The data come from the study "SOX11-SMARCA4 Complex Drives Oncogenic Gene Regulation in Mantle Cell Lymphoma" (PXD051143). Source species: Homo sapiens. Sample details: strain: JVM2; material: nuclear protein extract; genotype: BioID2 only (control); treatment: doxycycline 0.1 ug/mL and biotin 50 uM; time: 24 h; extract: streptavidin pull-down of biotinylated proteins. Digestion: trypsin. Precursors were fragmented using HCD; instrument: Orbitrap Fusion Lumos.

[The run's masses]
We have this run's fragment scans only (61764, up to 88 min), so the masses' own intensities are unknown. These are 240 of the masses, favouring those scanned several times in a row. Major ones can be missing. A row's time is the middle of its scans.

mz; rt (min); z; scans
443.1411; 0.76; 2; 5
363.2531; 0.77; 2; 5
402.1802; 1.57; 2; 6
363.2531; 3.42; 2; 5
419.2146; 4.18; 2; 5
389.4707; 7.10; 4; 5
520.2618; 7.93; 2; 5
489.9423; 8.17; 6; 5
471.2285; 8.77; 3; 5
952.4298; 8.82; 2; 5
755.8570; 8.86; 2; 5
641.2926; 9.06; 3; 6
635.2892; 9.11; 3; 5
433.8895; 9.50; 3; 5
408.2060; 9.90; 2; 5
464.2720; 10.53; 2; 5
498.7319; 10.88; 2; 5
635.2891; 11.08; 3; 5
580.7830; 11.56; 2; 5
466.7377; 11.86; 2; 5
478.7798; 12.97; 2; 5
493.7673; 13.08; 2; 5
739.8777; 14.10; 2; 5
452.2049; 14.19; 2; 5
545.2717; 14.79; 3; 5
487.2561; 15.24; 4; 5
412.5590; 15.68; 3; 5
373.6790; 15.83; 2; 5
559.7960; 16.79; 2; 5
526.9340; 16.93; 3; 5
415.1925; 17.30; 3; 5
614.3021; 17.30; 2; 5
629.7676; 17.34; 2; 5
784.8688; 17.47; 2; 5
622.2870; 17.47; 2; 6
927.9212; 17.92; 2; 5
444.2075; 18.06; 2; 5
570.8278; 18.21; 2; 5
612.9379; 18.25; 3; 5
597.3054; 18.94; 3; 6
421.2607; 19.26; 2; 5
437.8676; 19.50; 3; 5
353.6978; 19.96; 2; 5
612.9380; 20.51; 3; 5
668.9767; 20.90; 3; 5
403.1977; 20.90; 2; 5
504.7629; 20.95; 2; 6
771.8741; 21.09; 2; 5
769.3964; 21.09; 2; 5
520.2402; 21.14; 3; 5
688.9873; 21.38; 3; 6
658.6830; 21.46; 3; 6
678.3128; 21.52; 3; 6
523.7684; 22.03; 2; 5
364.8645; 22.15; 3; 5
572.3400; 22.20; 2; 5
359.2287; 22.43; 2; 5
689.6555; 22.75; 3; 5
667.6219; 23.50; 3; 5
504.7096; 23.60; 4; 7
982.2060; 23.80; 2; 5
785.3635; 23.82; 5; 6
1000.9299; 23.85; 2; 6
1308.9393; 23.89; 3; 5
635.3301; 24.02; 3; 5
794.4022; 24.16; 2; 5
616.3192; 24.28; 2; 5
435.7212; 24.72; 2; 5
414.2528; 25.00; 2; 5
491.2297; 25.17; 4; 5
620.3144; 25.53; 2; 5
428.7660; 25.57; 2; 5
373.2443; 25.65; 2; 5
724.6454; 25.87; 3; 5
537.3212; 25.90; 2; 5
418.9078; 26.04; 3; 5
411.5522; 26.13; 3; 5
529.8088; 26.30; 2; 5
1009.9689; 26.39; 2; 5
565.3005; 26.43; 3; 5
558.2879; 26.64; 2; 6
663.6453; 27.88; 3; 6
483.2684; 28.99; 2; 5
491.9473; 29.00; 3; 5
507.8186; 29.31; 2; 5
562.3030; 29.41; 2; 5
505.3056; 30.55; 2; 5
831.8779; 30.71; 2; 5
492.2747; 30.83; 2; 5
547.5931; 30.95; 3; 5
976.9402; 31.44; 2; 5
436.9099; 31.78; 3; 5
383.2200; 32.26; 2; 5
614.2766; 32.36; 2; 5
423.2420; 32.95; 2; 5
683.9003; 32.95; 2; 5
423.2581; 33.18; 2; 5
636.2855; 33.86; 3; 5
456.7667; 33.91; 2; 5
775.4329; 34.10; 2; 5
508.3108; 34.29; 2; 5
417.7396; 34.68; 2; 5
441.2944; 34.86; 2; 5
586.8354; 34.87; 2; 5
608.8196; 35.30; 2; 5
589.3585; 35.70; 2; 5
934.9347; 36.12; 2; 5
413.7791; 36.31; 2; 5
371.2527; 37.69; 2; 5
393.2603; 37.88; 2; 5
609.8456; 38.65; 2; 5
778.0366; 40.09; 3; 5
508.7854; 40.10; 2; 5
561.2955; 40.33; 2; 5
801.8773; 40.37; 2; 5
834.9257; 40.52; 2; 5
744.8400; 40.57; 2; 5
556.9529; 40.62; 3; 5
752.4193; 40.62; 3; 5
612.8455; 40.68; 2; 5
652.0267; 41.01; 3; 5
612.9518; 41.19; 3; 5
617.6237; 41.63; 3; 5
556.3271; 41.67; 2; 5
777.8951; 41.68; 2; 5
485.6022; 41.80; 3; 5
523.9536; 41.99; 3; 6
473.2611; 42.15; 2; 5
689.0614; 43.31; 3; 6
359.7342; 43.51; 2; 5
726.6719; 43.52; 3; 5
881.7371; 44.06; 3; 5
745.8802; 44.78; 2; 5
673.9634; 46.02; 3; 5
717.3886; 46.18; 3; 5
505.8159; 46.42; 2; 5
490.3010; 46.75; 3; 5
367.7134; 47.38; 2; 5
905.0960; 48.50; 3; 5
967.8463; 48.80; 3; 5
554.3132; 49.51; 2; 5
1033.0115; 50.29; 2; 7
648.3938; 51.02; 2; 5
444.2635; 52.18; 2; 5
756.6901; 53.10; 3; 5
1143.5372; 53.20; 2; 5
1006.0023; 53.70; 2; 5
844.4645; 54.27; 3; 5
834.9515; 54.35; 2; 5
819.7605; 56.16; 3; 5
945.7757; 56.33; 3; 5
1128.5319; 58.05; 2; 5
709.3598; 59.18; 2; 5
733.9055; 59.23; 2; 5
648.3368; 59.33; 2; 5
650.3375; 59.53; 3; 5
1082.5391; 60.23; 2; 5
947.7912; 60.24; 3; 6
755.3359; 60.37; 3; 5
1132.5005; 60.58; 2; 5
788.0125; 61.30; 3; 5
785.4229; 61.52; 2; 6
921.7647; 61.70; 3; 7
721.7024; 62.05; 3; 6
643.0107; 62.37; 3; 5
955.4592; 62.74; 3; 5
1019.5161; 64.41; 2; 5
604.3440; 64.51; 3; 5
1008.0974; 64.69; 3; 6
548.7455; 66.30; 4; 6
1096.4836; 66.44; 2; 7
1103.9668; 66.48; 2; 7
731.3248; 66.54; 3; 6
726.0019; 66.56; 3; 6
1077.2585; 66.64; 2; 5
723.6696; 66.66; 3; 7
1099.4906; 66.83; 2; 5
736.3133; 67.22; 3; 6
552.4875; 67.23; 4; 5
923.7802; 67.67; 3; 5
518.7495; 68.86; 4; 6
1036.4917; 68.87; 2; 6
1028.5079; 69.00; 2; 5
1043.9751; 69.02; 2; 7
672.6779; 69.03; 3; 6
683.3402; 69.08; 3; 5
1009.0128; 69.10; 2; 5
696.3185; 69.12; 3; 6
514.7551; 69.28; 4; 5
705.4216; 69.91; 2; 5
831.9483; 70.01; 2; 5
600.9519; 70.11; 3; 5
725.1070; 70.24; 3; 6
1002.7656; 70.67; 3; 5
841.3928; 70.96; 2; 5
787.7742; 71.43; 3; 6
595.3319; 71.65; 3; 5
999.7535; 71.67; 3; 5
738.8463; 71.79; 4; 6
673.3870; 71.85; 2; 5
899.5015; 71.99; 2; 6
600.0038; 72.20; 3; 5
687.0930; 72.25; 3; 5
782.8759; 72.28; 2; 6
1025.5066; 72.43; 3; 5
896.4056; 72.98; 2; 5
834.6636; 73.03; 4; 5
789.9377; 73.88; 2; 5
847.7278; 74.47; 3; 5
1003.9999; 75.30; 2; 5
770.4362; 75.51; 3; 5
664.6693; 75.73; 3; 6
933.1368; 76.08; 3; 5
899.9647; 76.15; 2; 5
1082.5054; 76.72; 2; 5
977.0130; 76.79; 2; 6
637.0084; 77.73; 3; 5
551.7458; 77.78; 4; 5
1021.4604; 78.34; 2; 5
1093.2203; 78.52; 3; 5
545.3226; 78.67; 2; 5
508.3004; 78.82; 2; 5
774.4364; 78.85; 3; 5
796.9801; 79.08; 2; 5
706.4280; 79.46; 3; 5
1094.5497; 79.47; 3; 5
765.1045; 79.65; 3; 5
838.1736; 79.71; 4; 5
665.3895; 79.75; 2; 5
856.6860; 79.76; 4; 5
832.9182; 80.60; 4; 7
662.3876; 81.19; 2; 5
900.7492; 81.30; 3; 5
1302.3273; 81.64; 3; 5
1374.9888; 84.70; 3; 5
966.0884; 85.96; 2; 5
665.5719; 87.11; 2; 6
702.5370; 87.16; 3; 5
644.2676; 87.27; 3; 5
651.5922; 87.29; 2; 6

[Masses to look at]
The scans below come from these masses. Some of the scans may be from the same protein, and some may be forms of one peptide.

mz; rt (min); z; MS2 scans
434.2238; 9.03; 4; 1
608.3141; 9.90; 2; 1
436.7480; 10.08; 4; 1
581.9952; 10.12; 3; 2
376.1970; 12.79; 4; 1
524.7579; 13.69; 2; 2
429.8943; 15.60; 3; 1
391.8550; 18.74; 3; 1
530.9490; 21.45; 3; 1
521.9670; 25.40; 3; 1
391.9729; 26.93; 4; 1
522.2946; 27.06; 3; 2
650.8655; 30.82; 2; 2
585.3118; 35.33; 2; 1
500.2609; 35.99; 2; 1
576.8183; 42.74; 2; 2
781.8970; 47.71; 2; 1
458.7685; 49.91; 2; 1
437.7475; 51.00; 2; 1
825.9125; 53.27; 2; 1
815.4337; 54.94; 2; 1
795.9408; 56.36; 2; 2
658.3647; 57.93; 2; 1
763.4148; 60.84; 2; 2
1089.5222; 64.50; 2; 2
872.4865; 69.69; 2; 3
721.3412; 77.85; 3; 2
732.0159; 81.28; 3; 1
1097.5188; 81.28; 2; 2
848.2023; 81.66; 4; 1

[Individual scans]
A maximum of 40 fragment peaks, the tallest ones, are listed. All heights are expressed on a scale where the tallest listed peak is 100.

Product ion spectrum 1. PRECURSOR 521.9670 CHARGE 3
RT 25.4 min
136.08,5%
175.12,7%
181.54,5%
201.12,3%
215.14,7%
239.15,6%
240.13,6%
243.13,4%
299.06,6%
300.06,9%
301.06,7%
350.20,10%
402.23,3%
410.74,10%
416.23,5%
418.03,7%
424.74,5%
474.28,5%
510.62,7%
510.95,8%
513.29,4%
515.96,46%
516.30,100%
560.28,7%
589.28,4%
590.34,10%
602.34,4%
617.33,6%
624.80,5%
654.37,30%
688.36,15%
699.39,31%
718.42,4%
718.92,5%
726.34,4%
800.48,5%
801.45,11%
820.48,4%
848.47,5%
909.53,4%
Suggested sequence: QKQNRPIPQWIR
Estimated confidence: near certain
Protein: Putative ribosomal protein eL39-like 5 (RPL39P5, Q59GN2) (or a close relative)
Peak identities: y1 at 175.12, y3 at 474.28, y4 at 602.34, y5 at 699.39, y5^2 at 350.20, y7 at 909.53, y9^2 at 590.34, y10^2 at 654.37, y11^2 at 718.42, b2-H2O at 239.15, b2-NH3 at 240.13, b7-NH3 at 848.47, b7-NH3^2 at 424.74, p-H2O^3 at 515.96, p-NH3^3 at 516.30, y11^2+i at 718.92

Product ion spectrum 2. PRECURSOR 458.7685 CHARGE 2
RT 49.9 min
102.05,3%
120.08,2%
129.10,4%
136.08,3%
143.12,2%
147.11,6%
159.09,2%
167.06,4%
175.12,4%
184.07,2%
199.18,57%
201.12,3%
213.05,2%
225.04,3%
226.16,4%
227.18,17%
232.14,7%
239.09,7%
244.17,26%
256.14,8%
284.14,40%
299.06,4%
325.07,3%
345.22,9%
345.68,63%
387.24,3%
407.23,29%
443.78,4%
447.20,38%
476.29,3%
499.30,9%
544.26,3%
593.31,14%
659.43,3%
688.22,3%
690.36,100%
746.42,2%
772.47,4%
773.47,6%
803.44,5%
Suggested sequence: ILPWYPK
Estimated confidence: near certain
Protein: THO complex subunit 2 (THOC2, Q8NI27)
Peak identities: y1 at 147.11, y2 at 244.17, y3 at 407.23, y4 at 593.31, y5 at 690.36, y5^2 at 345.68, y6 at 803.44, b2 at 227.18, y1-H2O at 129.10, y2-H2O at 226.16, a2 at 199.18, internal PW-CO at 256.14, internal PW at 284.14, internal PWY at 447.20, internal PWYP at 544.26, imm. Y at 136.08, imm. W at 159.09

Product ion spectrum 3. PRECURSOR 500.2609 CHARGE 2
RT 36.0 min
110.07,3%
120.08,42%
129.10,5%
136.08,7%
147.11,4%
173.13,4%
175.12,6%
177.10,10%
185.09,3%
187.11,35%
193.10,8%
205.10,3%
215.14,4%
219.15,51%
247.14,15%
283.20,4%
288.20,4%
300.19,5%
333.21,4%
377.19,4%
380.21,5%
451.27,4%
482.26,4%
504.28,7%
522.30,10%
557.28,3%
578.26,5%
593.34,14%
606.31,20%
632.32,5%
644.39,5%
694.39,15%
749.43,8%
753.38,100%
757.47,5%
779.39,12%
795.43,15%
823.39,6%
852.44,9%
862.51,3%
Suggested sequence: FVFGSESVK
Estimated confidence: near certain
Protein: E3 SUMO-protein ligase RanBP2 (RANBP2, P49792) (or a close relative)
Peak identities: y1 at 147.11, y3 at 333.21, y6 at 606.31, y7 at 753.38, y7^2 at 377.19, y8 at 852.44, b2 at 247.14, y1-H2O at 129.10, a2 at 219.15, internal SV at 187.11, imm. F at 120.08
Probably mixed in: GFTTAAYLR/2 at m/z 500.27, with y1 at 175.12, b2 at 205.10, y2 at 288.20, y3 at 451.27, y4 at 522.30, y5 at 593.34, y6 at 694.39, y7 at 795.43

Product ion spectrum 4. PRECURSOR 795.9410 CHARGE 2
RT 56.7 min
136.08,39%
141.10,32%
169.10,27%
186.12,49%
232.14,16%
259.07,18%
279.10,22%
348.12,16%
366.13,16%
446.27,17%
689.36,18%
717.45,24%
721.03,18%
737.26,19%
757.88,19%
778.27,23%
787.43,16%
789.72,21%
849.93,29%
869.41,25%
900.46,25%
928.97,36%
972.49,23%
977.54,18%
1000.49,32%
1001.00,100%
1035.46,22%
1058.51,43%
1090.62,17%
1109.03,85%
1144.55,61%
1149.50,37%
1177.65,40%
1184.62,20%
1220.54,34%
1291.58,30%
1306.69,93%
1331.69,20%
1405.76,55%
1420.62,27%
Suggested sequence: TVSVLNGGFRNWLK
Estimated confidence: long shot
Alternatives: ASQARLHYLSGFIK (long shot)
More than one peptide fits the precursor and some of the fragments.
Protein: Thiosulfate sulfurtransferase (TST, Q16762), if the peptide is right
Peak identities for the first candidate: y3 at 446.27, y8 at 977.54, b12 at 1331.69, p-NH3^2 at 787.43

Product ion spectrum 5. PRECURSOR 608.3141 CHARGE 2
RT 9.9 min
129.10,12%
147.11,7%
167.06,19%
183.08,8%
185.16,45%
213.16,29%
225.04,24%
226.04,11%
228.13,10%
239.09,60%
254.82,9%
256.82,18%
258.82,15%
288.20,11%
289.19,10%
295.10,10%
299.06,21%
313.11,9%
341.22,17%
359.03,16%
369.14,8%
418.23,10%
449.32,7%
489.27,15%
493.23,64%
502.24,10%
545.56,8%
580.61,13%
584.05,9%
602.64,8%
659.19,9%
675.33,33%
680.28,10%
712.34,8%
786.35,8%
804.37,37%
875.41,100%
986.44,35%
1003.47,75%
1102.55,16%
Suggested sequence: IVQAEGEAEAAK
Estimated confidence: near certain
Protein: Prohibitin-2 (PHB2, Q99623)
Peak identities: y1 at 147.11, y3 at 289.19, y4 at 418.23, y5 at 489.27, y7 at 675.33, y8 at 804.37, y9 at 875.41, y10 at 1003.47, y10^2 at 502.24, b2 at 213.16, b3 at 341.22, y1-H2O at 129.10, y10-NH3 at 986.44, y10-H2O^2 at 493.23, a2 at 185.16, internal VQ at 228.13

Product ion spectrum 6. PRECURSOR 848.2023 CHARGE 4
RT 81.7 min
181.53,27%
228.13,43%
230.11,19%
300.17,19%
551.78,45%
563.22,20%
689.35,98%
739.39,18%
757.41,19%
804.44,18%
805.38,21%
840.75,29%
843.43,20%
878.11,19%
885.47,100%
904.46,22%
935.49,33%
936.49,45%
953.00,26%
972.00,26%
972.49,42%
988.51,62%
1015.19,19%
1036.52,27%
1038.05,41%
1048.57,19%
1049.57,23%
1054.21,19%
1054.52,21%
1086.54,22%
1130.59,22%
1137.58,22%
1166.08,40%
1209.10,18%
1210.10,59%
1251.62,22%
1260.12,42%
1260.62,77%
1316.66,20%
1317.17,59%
Suggested sequence: LVPQTAFTVTANAVANAAIQHNASLPVPAETGSK picked at isotope +1
Estimated confidence: toss-up
Protein: BRCA2-interacting transcriptional repressor EMSY (EMSY, Q7Z589), if the peptide is right
Peak identities: y7 at 689.35, y9 at 885.47, y19^2 at 953.00, y20^2 at 988.51, y21^2 at 1038.05, y23^2 at 1130.59

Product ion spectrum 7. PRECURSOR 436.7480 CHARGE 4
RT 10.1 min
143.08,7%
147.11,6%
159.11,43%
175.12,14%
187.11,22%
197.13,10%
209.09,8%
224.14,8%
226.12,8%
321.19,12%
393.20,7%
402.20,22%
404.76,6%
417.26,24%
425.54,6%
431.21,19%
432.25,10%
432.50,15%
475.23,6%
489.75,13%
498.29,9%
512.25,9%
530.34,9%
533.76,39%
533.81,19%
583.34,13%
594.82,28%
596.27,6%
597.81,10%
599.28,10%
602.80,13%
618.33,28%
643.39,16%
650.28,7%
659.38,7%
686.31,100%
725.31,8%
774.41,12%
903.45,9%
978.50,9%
Suggested sequence: QLVSKPLSSSVSNNKR
Estimated confidence: very likely
Protein: YTH domain-containing protein 1 (YTHDC1, Q96MU7)
Peak identities: y1 at 175.12, y3 at 417.26, y5 at 618.33, y9 at 978.50, y9^2 at 489.75, y11^2 at 594.82, b2-H2O at 224.14, p-H2O^4 at 432.25, p-H2O^4+i at 432.50
Probably mixed in: NKYEDEINKR/3 at m/z 436.89, with y4 at 530.34, b5 at 650.28, y5 at 659.38, y6 at 774.41, y7 at 903.45

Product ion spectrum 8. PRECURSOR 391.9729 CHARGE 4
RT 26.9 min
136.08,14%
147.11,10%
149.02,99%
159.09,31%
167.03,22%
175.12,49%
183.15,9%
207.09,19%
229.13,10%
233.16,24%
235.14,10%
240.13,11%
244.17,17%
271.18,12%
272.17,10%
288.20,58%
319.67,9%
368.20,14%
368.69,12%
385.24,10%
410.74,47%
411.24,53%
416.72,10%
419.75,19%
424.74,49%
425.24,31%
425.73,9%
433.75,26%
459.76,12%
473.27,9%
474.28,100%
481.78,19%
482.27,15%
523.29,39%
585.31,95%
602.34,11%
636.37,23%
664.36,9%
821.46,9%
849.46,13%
Suggested sequence: QKQN(deam)RPIPQWIR
Estimated confidence: toss-up
Alternatives: QKQ(deam)NRPIPQWIR (long shot); Q(deam)KQNRPIPQWIR (long shot)
Positional isomers that this scan does not fully resolve.
Protein: Putative ribosomal protein eL39-like 5 (RPL39P5, Q59GN2) (or a close relative)
Peak identities for the first candidate: y1 at 175.12, y2 at 288.20, y3 at 474.28, y4 at 602.34, b7^2 at 433.75, b8^2 at 482.27, y2-NH3 at 271.18, y3-NH3^2 at 229.13, y4-NH3 at 585.31, b2-NH3 at 240.13, b5-H2O^2 at 319.67, b6-NH3^2 at 368.69, b7-NH3 at 849.46, b7-H2O^2 at 424.74, b7-NH3^2 at 425.24, b8-H2O^2 at 473.27, imm. W at 159.09

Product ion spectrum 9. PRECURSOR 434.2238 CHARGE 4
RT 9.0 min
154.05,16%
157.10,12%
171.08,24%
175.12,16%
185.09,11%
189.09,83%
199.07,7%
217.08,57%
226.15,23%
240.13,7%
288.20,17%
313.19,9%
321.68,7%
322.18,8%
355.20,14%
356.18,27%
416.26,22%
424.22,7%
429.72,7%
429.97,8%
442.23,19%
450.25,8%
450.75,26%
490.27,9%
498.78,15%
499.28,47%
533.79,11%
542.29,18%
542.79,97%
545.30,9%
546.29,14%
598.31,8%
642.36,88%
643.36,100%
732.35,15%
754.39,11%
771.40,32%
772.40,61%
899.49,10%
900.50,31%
Suggested sequence: RGERPDYKGEEELR
Estimated confidence: toss-up
Alternatives: EPTRVAELYEEELR (long shot)
More than one peptide fits the precursor and some of the fragments.
Peak identities for the first candidate: y1 at 175.12, y2 at 288.20, y4 at 546.29, y6 at 732.35, b4 at 499.28, b6^2 at 356.18, p-H2O^4 at 429.72, p-NH3^4 at 429.97
Probably mixed in: SESPKEPEQLR/3 at m/z 433.89, with b2 at 217.08, y3 at 416.26, y4 at 545.30, y5 at 642.36, y6 at 771.40, y7 at 899.49

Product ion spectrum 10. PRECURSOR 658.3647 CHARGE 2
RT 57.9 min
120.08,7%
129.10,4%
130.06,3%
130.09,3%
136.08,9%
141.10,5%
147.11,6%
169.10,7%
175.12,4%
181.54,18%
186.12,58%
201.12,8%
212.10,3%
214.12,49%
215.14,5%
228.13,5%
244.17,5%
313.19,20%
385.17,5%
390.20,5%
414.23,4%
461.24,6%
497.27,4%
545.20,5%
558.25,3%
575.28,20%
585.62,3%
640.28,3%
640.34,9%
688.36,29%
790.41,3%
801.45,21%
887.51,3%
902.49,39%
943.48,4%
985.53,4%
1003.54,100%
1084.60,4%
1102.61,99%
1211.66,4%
Suggested sequence: NVVTTLLNAGGEK
Estimated confidence: near certain
Protein: BRCA2-interacting transcriptional repressor EMSY (EMSY, Q7Z589)
Peak identities: y1 at 147.11, y4 at 390.20, y5 at 461.24, y6 at 575.28, y7 at 688.36, y8 at 801.45, y9 at 902.49, y10 at 1003.54, y11 at 1102.61, b2 at 214.12, b3 at 313.19, b4 at 414.23, y1-H2O at 129.10, y1-NH3 at 130.09, y6-NH3 at 558.25, y10-H2O at 985.53, y11-H2O at 1084.60, b5-H2O at 497.27, a2 at 186.12, internal VT at 201.12, internal TL at 215.14, internal LN at 228.13

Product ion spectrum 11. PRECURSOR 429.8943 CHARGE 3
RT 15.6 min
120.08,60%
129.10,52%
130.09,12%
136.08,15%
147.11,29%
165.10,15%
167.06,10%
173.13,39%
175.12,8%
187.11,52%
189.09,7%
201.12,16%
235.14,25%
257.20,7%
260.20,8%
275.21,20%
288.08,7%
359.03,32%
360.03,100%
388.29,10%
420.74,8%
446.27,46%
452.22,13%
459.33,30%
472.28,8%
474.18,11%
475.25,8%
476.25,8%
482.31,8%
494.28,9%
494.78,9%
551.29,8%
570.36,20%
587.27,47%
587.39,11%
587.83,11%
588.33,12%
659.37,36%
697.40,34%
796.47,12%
Suggested sequence: FQDTVSQHVVK
Estimated confidence: near certain
Protein: PHD finger protein 12 (PHF12, Q96QT6)
Peak identities: y1 at 147.11, y3^2 at 173.13, y4 at 482.31, y6 at 697.40, y7 at 796.47, y1-H2O at 129.10, y1-NH3 at 130.09, internal VSQH at 452.22, imm. F at 120.08

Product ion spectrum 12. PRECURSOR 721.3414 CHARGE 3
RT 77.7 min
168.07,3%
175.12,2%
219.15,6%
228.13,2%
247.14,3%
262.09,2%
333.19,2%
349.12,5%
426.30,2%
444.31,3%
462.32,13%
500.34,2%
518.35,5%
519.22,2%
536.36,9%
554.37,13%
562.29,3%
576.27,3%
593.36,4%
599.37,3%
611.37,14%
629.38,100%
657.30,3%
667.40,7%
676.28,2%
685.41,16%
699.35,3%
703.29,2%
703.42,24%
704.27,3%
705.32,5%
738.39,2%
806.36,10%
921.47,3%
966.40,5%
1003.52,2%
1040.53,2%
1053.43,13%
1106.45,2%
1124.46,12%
Suggested sequence: VFSDIIYTVASC(cam)TENEASR
Estimated confidence: near certain
Protein: THO complex subunit 2 (THOC2, Q8NI27)
Peak identities: y1 at 175.12, y3 at 333.19, y5 at 576.27, y6 at 705.32, y7 at 806.36, y8 at 966.40, y9 at 1053.43, y10 at 1124.46, b2 at 247.14, b5 at 562.29, y10-H2O at 1106.45, b8-H2O at 921.47, a2 at 219.15, internal SC(cam)T at 349.12

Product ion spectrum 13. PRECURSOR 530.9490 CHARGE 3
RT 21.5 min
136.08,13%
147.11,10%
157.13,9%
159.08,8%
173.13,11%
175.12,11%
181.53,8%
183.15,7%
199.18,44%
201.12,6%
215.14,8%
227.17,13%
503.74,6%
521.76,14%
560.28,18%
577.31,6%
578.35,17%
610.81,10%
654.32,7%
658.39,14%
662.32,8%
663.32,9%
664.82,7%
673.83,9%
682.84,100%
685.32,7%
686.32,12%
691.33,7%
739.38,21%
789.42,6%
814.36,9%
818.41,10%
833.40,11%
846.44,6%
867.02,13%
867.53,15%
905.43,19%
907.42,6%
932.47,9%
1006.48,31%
Suggested sequence: LLGSTLTSEEKQER
Estimated confidence: near certain
Protein: Actin-related protein 5 (ACTR5, Q9H9F9)
Peak identities: y1 at 175.12, y6 at 818.41, y7 at 905.43, y8 at 1006.48, y8^2 at 503.74, y9^2 at 560.28, y10^2 at 610.81, y11^2 at 654.32, y12^2 at 682.84, y13^2 at 739.38, b2 at 227.17, y12-H2O^2 at 673.83, a2 at 199.18, internal TL at 215.14

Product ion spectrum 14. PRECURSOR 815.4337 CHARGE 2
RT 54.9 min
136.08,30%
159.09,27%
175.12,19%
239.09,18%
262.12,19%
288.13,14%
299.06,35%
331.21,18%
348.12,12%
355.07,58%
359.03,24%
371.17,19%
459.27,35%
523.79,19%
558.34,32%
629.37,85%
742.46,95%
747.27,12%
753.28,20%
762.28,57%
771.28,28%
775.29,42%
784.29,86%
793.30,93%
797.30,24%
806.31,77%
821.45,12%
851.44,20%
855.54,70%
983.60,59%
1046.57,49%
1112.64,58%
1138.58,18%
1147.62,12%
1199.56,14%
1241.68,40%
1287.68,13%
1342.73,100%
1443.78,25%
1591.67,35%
Suggested sequence: WTTEEQLLAVQGVR
Estimated confidence: near certain
Protein: REST corepressor 3 (RCOR3, Q9P2K3)
Peak identities: y1 at 175.12, y3 at 331.21, y4 at 459.27, y5 at 558.34, y6 at 629.37, y7 at 742.46, y8 at 855.54, y9 at 983.60, y10 at 1112.64, y11 at 1241.68, y12 at 1342.73, y13 at 1443.78, b2 at 288.13, b3-H2O at 371.17, imm. W at 159.09

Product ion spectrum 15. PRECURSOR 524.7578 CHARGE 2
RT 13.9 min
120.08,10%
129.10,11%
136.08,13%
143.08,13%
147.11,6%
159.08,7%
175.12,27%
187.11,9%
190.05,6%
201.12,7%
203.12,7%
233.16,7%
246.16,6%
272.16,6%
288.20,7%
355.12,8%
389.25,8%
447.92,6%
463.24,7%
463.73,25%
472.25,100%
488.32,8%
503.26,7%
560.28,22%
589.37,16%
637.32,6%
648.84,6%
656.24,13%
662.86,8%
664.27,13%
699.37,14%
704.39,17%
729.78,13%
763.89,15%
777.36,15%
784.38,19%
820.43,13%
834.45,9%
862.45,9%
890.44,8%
Suggested sequence: SALLNEC(cam)NK
Estimated confidence: near certain
Protein: Transcriptional adapter 2-alpha (TADA2A, O75478)
Peak identities: y1 at 147.11, y5 at 664.27, y6 at 777.36, y7 at 890.44, b2 at 159.08, b3 at 272.16, y1-H2O at 129.10

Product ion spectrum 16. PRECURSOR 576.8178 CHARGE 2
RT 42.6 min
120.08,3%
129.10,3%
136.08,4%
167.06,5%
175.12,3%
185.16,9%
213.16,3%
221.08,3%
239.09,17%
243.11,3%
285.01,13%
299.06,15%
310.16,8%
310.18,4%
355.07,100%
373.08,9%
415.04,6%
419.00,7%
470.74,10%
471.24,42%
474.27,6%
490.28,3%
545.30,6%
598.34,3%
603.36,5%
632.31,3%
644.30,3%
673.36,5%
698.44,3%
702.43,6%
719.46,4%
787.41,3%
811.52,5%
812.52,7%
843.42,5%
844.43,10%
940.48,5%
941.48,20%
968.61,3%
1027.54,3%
Suggested sequence: LVPGAYLEYK
Estimated confidence: very likely
Protein: Transcriptional adapter 2-alpha (TADA2A, O75478)
Peak identities: y2 at 310.18, y7 at 843.42, y8 at 940.48, y8^2 at 470.74, b2 at 213.16, y1-H2O at 129.10, a2 at 185.16, imm. Y at 136.08

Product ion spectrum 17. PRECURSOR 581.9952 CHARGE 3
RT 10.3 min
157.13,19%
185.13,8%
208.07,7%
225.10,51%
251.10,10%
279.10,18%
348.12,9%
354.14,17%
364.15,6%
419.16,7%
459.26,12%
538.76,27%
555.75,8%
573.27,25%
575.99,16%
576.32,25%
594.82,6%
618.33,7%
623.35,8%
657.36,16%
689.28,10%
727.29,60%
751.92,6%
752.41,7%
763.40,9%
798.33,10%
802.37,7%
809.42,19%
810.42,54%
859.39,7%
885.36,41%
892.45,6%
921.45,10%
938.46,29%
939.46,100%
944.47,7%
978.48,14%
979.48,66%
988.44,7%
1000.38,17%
The same neutral mass as scan 7, in a different charge state and at about the same time. Recurring here: scan 7's y5, y9 and y11^2.
Suggested sequence: QLVSKPLSSSVSNNKR
Estimated confidence: very likely
Protein: YTH domain-containing protein 1 (YTHDC1, Q96MU7)
Peak identities: y5 at 618.33, y9 at 978.48, y11^2 at 594.82, y14^2 at 751.92, p-H2O^3 at 575.99, p-NH3^3 at 576.32
Probably mixed in: TDRGGDSIGETPTPGASK/3 at m/z 582.61, with y5 at 459.26, y7 at 657.36, b7 at 689.28, b8 at 802.37, b9 at 859.39, y10 at 944.47, b10 at 988.44

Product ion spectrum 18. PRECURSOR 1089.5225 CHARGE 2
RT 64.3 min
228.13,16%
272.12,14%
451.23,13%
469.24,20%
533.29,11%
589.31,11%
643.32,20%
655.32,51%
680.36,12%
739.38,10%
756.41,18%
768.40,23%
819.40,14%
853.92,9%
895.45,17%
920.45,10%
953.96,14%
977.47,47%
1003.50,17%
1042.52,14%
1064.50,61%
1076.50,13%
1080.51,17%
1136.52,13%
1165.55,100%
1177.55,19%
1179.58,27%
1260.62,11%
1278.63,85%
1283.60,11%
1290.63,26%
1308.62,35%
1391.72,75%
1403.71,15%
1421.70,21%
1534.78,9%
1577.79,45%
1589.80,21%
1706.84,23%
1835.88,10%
Suggested sequence: GDVAEGDLIEHFSQFGTVEK
Estimated confidence: near certain
Protein: Heterogeneous nuclear ribonucleoprotein A0 (HNRNPA0, Q13151)
Peak identities: y5 at 533.29, y6 at 680.36, y8 at 895.45, y9 at 1042.52, y10 at 1179.58, y11 at 1308.62, y12 at 1421.70, y13 at 1534.78, y15 at 1706.84, y15^2 at 853.92, y16 at 1835.88, y17^2 at 953.96, y18^2 at 1003.50, b3 at 272.12, b11 at 1136.52, b12 at 1283.60, p-H2O^2 at 1080.51

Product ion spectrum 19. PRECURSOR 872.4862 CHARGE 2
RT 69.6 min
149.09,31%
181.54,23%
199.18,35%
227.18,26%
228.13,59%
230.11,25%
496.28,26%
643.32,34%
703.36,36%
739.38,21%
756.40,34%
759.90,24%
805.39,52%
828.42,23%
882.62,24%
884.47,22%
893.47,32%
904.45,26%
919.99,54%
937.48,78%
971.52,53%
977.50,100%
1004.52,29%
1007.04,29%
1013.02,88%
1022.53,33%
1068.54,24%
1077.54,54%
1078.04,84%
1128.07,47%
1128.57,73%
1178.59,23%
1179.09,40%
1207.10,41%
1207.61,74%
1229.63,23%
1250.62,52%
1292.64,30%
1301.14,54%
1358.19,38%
Suggested sequence: VGVDPLIIPTDYWKK
Estimated confidence: toss-up
Protein: Xaa-Pro aminopeptidase 1 (XPNPEP1, Q9NQW7), if the peptide is right
Peak identities: y5 at 739.38, y7 at 937.48

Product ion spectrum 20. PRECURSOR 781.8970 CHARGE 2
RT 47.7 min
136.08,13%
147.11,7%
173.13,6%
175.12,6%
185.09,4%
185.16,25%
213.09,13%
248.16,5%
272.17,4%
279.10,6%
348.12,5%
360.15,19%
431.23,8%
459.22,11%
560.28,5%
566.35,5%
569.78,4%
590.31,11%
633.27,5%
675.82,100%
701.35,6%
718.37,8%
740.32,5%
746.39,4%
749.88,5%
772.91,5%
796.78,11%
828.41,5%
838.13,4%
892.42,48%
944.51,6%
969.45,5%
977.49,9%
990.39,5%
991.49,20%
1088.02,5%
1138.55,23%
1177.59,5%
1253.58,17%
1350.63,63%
Suggested sequence: VIPDFVC(pam)QGGDITK
Estimated confidence: very likely
Protein: E3 SUMO-protein ligase RanBP2 (RANBP2, P49792)
Peak identities: y1 at 147.11, y2 at 248.16, y6 at 590.31, y7 at 718.37, y8 at 892.42, y9 at 991.49, y10 at 1138.55, y10^2 at 569.78, y11 at 1253.58, y12 at 1350.63, y12^2 at 675.82, y7-NH3 at 701.35, a2 at 185.16, internal PD-CO at 185.09, internal PD at 213.09, internal PDF at 360.15, internal PDFV at 459.22

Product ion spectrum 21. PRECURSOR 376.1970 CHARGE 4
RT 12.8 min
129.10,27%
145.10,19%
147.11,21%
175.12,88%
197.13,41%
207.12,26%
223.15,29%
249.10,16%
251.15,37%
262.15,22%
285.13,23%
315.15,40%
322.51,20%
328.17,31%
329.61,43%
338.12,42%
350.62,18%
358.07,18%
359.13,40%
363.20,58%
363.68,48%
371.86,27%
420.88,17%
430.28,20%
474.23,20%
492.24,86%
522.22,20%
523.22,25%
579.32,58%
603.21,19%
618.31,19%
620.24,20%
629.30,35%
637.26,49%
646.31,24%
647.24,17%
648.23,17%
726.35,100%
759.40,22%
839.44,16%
Suggested sequence: QLFHHLPHETSR
Estimated confidence: near certain
Protein: E3 SUMO-protein ligase RanBP2 (RANBP2, P49792)
Peak identities: y1 at 175.12, y2 at 262.15, y3 at 363.20, y4 at 492.24, y5 at 629.30, y5^2 at 315.15, y6 at 726.35, y6^2 at 363.68, y7 at 839.44, y9^3 at 371.86, y10^3 at 420.88, y4-H2O at 474.23, b5-NH3 at 646.31, b6-NH3 at 759.40, internal HL-CO at 223.15, internal HL at 251.15, internal FH at 285.13

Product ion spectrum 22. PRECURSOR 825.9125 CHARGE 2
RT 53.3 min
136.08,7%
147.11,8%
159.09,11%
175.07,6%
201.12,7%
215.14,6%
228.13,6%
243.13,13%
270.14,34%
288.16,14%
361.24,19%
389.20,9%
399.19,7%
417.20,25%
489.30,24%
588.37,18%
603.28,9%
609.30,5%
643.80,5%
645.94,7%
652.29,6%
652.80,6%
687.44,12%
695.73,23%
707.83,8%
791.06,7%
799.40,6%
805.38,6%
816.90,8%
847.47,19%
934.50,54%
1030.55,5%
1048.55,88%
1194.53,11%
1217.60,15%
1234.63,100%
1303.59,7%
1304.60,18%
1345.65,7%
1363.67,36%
Suggested sequence: SSLEWNSC(cam)VVQTLK
Estimated confidence: near certain
Protein: E3 SUMO-protein ligase RanBP2 (RANBP2, P49792) (or a close relative)
Peak identities: y1 at 147.11, y3 at 361.24, y4 at 489.30, y5 at 588.37, y6 at 687.44, y7 at 847.47, y8 at 934.50, y9 at 1048.55, y10 at 1234.63, y11 at 1363.67, b2 at 175.07, b3 at 288.16, b4 at 417.20, b5 at 603.28, y10-NH3 at 1217.60, y10-NH3^2 at 609.30, y11-H2O at 1345.65, b3-H2O at 270.14, b4-H2O at 399.19, a4 at 389.20, p-H2O^2 at 816.90, internal SL at 201.12, internal TL at 215.14, internal VQ at 228.13, internal LE at 243.13, imm. W at 159.09

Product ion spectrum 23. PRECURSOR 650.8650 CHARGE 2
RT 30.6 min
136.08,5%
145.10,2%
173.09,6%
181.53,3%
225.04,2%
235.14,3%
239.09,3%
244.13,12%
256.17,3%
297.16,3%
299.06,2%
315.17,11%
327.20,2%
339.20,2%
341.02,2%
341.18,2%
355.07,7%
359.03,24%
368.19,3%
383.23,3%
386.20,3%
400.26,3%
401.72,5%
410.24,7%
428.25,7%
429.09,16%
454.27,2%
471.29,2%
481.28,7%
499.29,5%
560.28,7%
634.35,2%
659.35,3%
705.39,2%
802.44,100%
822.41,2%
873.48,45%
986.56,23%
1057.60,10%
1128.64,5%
Suggested sequence: TAAALAPASLTSAR
Estimated confidence: near certain
Protein: Serine/arginine repetitive matrix protein 2 (SRRM2, Q9UQ35)
Peak identities: y6 at 634.35, y7 at 705.39, y8 at 802.44, y8^2 at 401.72, y9 at 873.48, y10 at 986.56, y11 at 1057.60, y12 at 1128.64, b2 at 173.09, b3 at 244.13, b4 at 315.17, b5 at 428.25, b6 at 499.29, b4-H2O at 297.16, b5-H2O at 410.24, b6-H2O at 481.28, a2 at 145.10, a5 at 400.26, a6 at 471.29, internal AAL at 256.17, internal AAAL at 327.20

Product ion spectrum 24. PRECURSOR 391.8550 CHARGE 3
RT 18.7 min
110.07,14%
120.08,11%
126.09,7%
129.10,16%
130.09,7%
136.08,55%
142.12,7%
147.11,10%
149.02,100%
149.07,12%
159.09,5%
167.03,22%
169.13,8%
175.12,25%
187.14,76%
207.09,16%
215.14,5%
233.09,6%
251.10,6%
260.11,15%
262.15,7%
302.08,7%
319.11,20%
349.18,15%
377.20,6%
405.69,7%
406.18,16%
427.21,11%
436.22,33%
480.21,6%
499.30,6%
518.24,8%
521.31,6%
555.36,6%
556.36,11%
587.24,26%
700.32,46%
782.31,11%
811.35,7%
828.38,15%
Suggested sequence: TIMQLC(cam)HDR
Estimated confidence: near certain
Protein: DNA-directed RNA polymerases I, II, and III subunit RPABC1 (POLR2E, P19388)
Peak identities: y1 at 175.12, y3 at 427.21, y4 at 587.24, y5 at 700.32, y6 at 828.38, y7^2 at 480.21, b2 at 215.14, y6-NH3 at 811.35, y6-H2O^2 at 405.69, y6-NH3^2 at 406.18, a2 at 187.14, imm. H at 110.07

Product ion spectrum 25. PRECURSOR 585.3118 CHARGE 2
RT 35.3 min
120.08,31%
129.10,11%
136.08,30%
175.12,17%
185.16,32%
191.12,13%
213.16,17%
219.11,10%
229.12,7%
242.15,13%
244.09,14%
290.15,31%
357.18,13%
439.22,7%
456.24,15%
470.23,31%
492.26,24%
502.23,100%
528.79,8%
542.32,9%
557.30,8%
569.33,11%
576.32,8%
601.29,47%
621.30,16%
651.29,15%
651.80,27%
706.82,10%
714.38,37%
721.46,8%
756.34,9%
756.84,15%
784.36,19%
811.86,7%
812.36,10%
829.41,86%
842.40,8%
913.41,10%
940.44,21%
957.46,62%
Suggested sequence: VLQDLVPDDR
Estimated confidence: near certain
Protein: Zinc finger protein 512 (ZNF512, Q96ME7)
Peak identities: y1 at 175.12, y2 at 290.15, y4 at 502.23, y5 at 601.29, y6 at 714.38, y7 at 829.41, y8 at 957.46, b2 at 213.16, b4 at 456.24, b5 at 569.33, y8-NH3 at 940.44, y8-H2O^2 at 470.23, b4-NH3 at 439.22, a2 at 185.16, internal DL at 229.12, internal LQ at 242.15, internal QD at 244.09, internal LQD at 357.18

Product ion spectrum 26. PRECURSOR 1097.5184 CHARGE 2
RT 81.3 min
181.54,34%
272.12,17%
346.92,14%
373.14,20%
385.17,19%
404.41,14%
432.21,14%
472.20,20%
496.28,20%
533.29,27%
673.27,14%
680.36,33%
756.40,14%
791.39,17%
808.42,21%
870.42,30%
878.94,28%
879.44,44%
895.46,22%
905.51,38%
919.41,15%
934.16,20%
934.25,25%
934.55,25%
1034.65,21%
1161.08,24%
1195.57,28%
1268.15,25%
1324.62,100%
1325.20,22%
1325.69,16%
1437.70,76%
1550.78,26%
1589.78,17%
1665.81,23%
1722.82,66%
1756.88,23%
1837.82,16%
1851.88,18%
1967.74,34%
Against scan 18, this peptide measures about 15.99 Da heavier. Shared peaks include scan 18's b3, y5, y6 and y8. Moved by the same mass: that scan's y10 to 1195.57, y11 to 1324.62, y12 to 1437.70, y13 to 1550.78, y15 to 1722.82.
Suggested sequence: GDVAEGDLIEH(ox)FSQFGTVEK
Estimated confidence: likely
Protein: Heterogeneous nuclear ribonucleoprotein A0 (HNRNPA0, Q13151), if the peptide is right
Peak identities: y5 at 533.29, y6 at 680.36, y7 at 808.42, y8 at 895.46, y10 at 1195.57, y11 at 1324.62, y12 at 1437.70, y13 at 1550.78, y14 at 1665.81, y15 at 1722.82, y16 at 1851.88, b3 at 272.12, b5 at 472.20, b9 at 870.42, y7-NH3 at 791.39

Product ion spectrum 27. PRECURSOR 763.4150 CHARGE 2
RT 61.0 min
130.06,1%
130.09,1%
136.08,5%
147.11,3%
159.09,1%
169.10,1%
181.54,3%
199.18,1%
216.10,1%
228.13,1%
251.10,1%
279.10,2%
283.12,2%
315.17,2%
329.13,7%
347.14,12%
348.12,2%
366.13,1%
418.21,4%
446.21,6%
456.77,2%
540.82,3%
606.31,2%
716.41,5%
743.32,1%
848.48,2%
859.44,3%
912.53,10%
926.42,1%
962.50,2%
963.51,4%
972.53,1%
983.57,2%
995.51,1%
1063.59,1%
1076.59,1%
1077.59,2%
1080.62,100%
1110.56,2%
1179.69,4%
Suggested sequence: MSQVPAPVPLMSLR
Estimated confidence: very likely
Protein: Serine/arginine repetitive matrix protein 2 (SRRM2, Q9UQ35)
Peak identities: y6 at 716.41, y8 at 912.53, y8^2 at 456.77, y9 at 983.57, y10 at 1080.62, y10^2 at 540.82, y11 at 1179.69, b3 at 347.14, b4 at 446.21, y10-NH3 at 1063.59, b3-H2O at 329.13, a4 at 418.21, internal PA at 169.10, internal SQ at 216.10, internal QV at 228.13, internal SQV at 315.17

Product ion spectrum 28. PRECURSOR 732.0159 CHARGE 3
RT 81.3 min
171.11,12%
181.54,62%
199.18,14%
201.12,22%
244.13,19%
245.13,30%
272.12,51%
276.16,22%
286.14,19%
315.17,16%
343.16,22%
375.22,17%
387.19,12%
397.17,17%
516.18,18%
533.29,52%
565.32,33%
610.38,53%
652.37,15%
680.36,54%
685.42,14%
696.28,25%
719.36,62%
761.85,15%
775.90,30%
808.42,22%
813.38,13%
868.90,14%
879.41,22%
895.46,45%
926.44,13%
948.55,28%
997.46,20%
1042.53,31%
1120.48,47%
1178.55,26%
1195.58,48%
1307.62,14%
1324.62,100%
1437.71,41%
Against scan 18, the neutral mass is about 16.00 Da heavier. The peaks in common include that scan's b3, y5, y6, y8 and y9. Moved by the same mass: scan 18's y10 to 1195.58, y11 to 1324.62, y12 to 1437.71.
Suggested sequence: GDVAEGDLIEH(ox)FSQFGTVEK
Estimated confidence: very likely
Protein: Heterogeneous nuclear ribonucleoprotein A0 (HNRNPA0, Q13151)
Peak identities: y2 at 276.16, y3 at 375.22, y5 at 533.29, y6 at 680.36, y7 at 808.42, y8 at 895.46, y9 at 1042.53, y10 at 1195.58, y11 at 1324.62, y12 at 1437.71, y12^2 at 719.36, y13^2 at 775.90, y16^2 at 926.44, b3 at 272.12, b4 at 343.16, y10-NH3 at 1178.55, a3 at 244.13, a4 at 315.17, internal VA at 171.11, internal TV at 201.12, internal DVA at 286.14, internal GTVE at 387.19

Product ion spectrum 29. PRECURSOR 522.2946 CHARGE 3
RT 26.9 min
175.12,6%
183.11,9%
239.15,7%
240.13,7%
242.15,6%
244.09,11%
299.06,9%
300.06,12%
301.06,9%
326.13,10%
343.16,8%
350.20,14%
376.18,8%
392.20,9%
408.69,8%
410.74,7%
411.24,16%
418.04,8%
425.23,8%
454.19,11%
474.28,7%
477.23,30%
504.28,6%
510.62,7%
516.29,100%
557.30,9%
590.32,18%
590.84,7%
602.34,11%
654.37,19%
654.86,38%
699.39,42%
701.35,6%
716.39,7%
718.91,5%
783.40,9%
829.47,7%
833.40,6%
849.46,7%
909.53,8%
Against scan 1, the neutral mass is about 0.98 Da heavier. The peaks in common include that scan's y1, y3, y4, y5, y5^2 and y7. Shifted by that mass, divided by the ion's charge: that scan's y10^2 to 654.86, y11^2 to 718.91.
Suggested sequence: QKQN(deam)RPIPQWIR
Estimated confidence: likely
Alternatives: QKQ(deam)NRPIPQWIR (long shot)
Positional isomers that this scan does not fully resolve.
Protein: Putative ribosomal protein eL39-like 5 (RPL39P5, Q59GN2) (or a close relative)
Peak identities for the first candidate: y1 at 175.12, y3 at 474.28, y4 at 602.34, y5 at 699.39, y5^2 at 350.20, y7 at 909.53, y10^2 at 654.86, y11^2 at 718.91, b2-H2O at 239.15, b2-NH3 at 240.13, b7-NH3 at 849.46, b7-NH3^2 at 425.23, p-H2O^3 at 516.29, internal QN(deam) at 244.09

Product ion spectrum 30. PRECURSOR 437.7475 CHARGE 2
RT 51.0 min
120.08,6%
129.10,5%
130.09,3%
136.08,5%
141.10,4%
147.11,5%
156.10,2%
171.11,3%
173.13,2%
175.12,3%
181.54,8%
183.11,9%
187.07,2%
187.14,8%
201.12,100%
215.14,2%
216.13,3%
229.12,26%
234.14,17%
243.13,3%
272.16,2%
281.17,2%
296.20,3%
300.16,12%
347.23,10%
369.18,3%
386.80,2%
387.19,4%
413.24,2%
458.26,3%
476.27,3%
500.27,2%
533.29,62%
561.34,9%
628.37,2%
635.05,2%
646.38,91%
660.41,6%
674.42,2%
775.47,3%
Suggested sequence: DLLGELSK
Estimated confidence: near certain
Protein: BRCA2-interacting transcriptional repressor EMSY (EMSY, Q7Z589)
Peak identities: y1 at 147.11, y2 at 234.14, y3 at 347.23, y4 at 476.27, y5 at 533.29, y6 at 646.38, b2 at 229.12, y1-H2O at 129.10, y1-NH3 at 130.09, y2-H2O at 216.13, y4-H2O at 458.26, y6-H2O at 628.37, a2 at 201.12, internal LG at 171.11, internal GE at 187.07, internal EL-CO at 215.14, internal EL at 243.13, internal LGE at 300.16, internal GELS at 387.19, internal LLGE at 413.24

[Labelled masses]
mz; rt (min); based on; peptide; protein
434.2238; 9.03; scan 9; RGERPDYKGEEELR (uncertain); -
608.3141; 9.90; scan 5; IVQAEGEAEAAK; PHB2
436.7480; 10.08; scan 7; QLVSKPLSSSVSNNKR; YTHDC1
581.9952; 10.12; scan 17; QLVSKPLSSSVSNNKR; YTHDC1
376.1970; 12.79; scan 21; QLFHHLPHETSR; RANBP2
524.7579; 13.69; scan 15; SALLNEC(cam)NK; TADA2A
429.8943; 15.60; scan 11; FQDTVSQHVVK; PHF12
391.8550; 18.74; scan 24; TIMQLC(cam)HDR; POLR2E
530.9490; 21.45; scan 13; LLGSTLTSEEKQER; ACTR5
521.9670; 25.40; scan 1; QKQNRPIPQWIR; RPL39P5 (or a close relative)
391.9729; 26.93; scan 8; QKQN(deam)RPIPQWIR (site uncertain); RPL39P5 (or a close relative)
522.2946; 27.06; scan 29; QKQN(deam)RPIPQWIR (site uncertain); RPL39P5 (or a close relative)
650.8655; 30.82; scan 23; TAAALAPASLTSAR; SRRM2
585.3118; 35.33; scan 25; VLQDLVPDDR; ZNF512
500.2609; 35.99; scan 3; FVFGSESVK; RANBP2 (or a close relative)
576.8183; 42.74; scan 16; LVPGAYLEYK; TADA2A
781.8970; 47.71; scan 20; VIPDFVC(pam)QGGDITK; RANBP2
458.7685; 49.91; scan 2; ILPWYPK; THOC2
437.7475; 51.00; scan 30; DLLGELSK; EMSY
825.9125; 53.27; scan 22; SSLEWNSC(cam)VVQTLK; RANBP2 (or a close relative)
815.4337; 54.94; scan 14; WTTEEQLLAVQGVR; RCOR3
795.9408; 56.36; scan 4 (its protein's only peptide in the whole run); TVSVLNGGFRNWLK (only a guess); TST, if the peptide is right (rests on one peptide)
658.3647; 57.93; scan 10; NVVTTLLNAGGEK; EMSY
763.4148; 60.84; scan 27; MSQVPAPVPLMSLR; SRRM2
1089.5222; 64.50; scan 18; GDVAEGDLIEHFSQFGTVEK; HNRNPA0
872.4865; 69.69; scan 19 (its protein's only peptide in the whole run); VGVDPLIIPTDYWKK (uncertain); XPNPEP1, if the peptide is right (rests on one peptide)
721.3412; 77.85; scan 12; VFSDIIYTVASC(cam)TENEASR; THOC2
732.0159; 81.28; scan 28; GDVAEGDLIEH(ox)FSQFGTVEK; HNRNPA0
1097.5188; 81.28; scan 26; GDVAEGDLIEH(ox)FSQFGTVEK (uncertain); HNRNPA0, if the peptide is right
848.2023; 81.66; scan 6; LVPQTAFTVTANAVANAAIQHNASLPVPAETGSK picked at isotope +1 (uncertain); EMSY, if the peptide is right

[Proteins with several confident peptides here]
- Scans 2 and 12: 2 peptides of THO complex subunit 2 (THOC2, Q8NI27). These scans cover residues 1020-1038 and 1130-1136 of its 1593 residues.
- Scans 3, 20, 21 and 22: 4 peptides of E3 SUMO-protein ligase RanBP2 (RANBP2, P49792). These scans cover residues 199-212, 459-470, 2514-2522 and 3116-3129 of its 3224 residues. 2 of the peptides could also come from a close relative.
- Scans 10 and 30: 2 peptides of BRCA2-interacting transcriptional repressor EMSY (EMSY, Q7Z589). These scans cover residues 47-54 and 598-610 of its 1322 residues. Scan 6 may belong here too.
- Scans 15 and 16: 2 peptides of Transcriptional adapter 2-alpha (TADA2A, O75478). These scans cover residues 389-407 of its 443 residues.
- Scans 23 and 27: 2 peptides of Serine/arginine repetitive matrix protein 2 (SRRM2, Q9UQ35). These scans cover residues 2208-2221 and 2357-2370 of its 2752 residues.